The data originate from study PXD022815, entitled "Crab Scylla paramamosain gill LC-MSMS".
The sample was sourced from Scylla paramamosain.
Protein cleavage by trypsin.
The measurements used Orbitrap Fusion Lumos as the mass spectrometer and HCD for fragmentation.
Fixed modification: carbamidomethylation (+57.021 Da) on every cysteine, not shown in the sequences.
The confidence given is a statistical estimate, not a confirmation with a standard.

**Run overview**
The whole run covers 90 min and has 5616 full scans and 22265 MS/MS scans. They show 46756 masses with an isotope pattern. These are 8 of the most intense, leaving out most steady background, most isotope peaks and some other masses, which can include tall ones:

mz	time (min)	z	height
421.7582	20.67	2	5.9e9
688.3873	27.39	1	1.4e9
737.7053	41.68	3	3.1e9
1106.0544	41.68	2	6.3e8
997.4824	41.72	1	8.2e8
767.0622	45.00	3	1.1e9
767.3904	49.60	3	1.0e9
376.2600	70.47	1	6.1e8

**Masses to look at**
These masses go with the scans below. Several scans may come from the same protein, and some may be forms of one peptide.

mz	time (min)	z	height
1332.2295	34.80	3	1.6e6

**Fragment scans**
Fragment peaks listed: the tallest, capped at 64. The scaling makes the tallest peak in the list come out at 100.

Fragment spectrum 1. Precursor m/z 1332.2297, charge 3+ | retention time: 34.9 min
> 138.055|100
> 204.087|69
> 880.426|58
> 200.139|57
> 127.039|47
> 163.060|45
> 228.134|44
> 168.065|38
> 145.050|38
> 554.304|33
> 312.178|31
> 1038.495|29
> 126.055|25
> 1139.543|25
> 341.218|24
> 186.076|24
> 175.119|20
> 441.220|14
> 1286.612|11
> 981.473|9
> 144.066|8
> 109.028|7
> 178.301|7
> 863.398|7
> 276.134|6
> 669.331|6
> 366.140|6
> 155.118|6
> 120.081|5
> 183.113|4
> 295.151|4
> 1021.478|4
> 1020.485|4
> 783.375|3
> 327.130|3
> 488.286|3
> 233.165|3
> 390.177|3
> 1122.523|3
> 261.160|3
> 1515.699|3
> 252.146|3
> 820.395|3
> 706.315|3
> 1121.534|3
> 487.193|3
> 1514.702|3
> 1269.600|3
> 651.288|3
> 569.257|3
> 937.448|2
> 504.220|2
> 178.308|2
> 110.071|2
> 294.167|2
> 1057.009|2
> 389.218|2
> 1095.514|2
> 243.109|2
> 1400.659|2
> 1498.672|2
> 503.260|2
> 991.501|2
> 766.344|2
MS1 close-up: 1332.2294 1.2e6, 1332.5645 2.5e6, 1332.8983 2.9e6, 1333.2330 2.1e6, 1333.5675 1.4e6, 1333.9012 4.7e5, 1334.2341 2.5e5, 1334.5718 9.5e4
Ranked matches: unassigned

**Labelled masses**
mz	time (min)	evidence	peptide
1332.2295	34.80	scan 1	unknown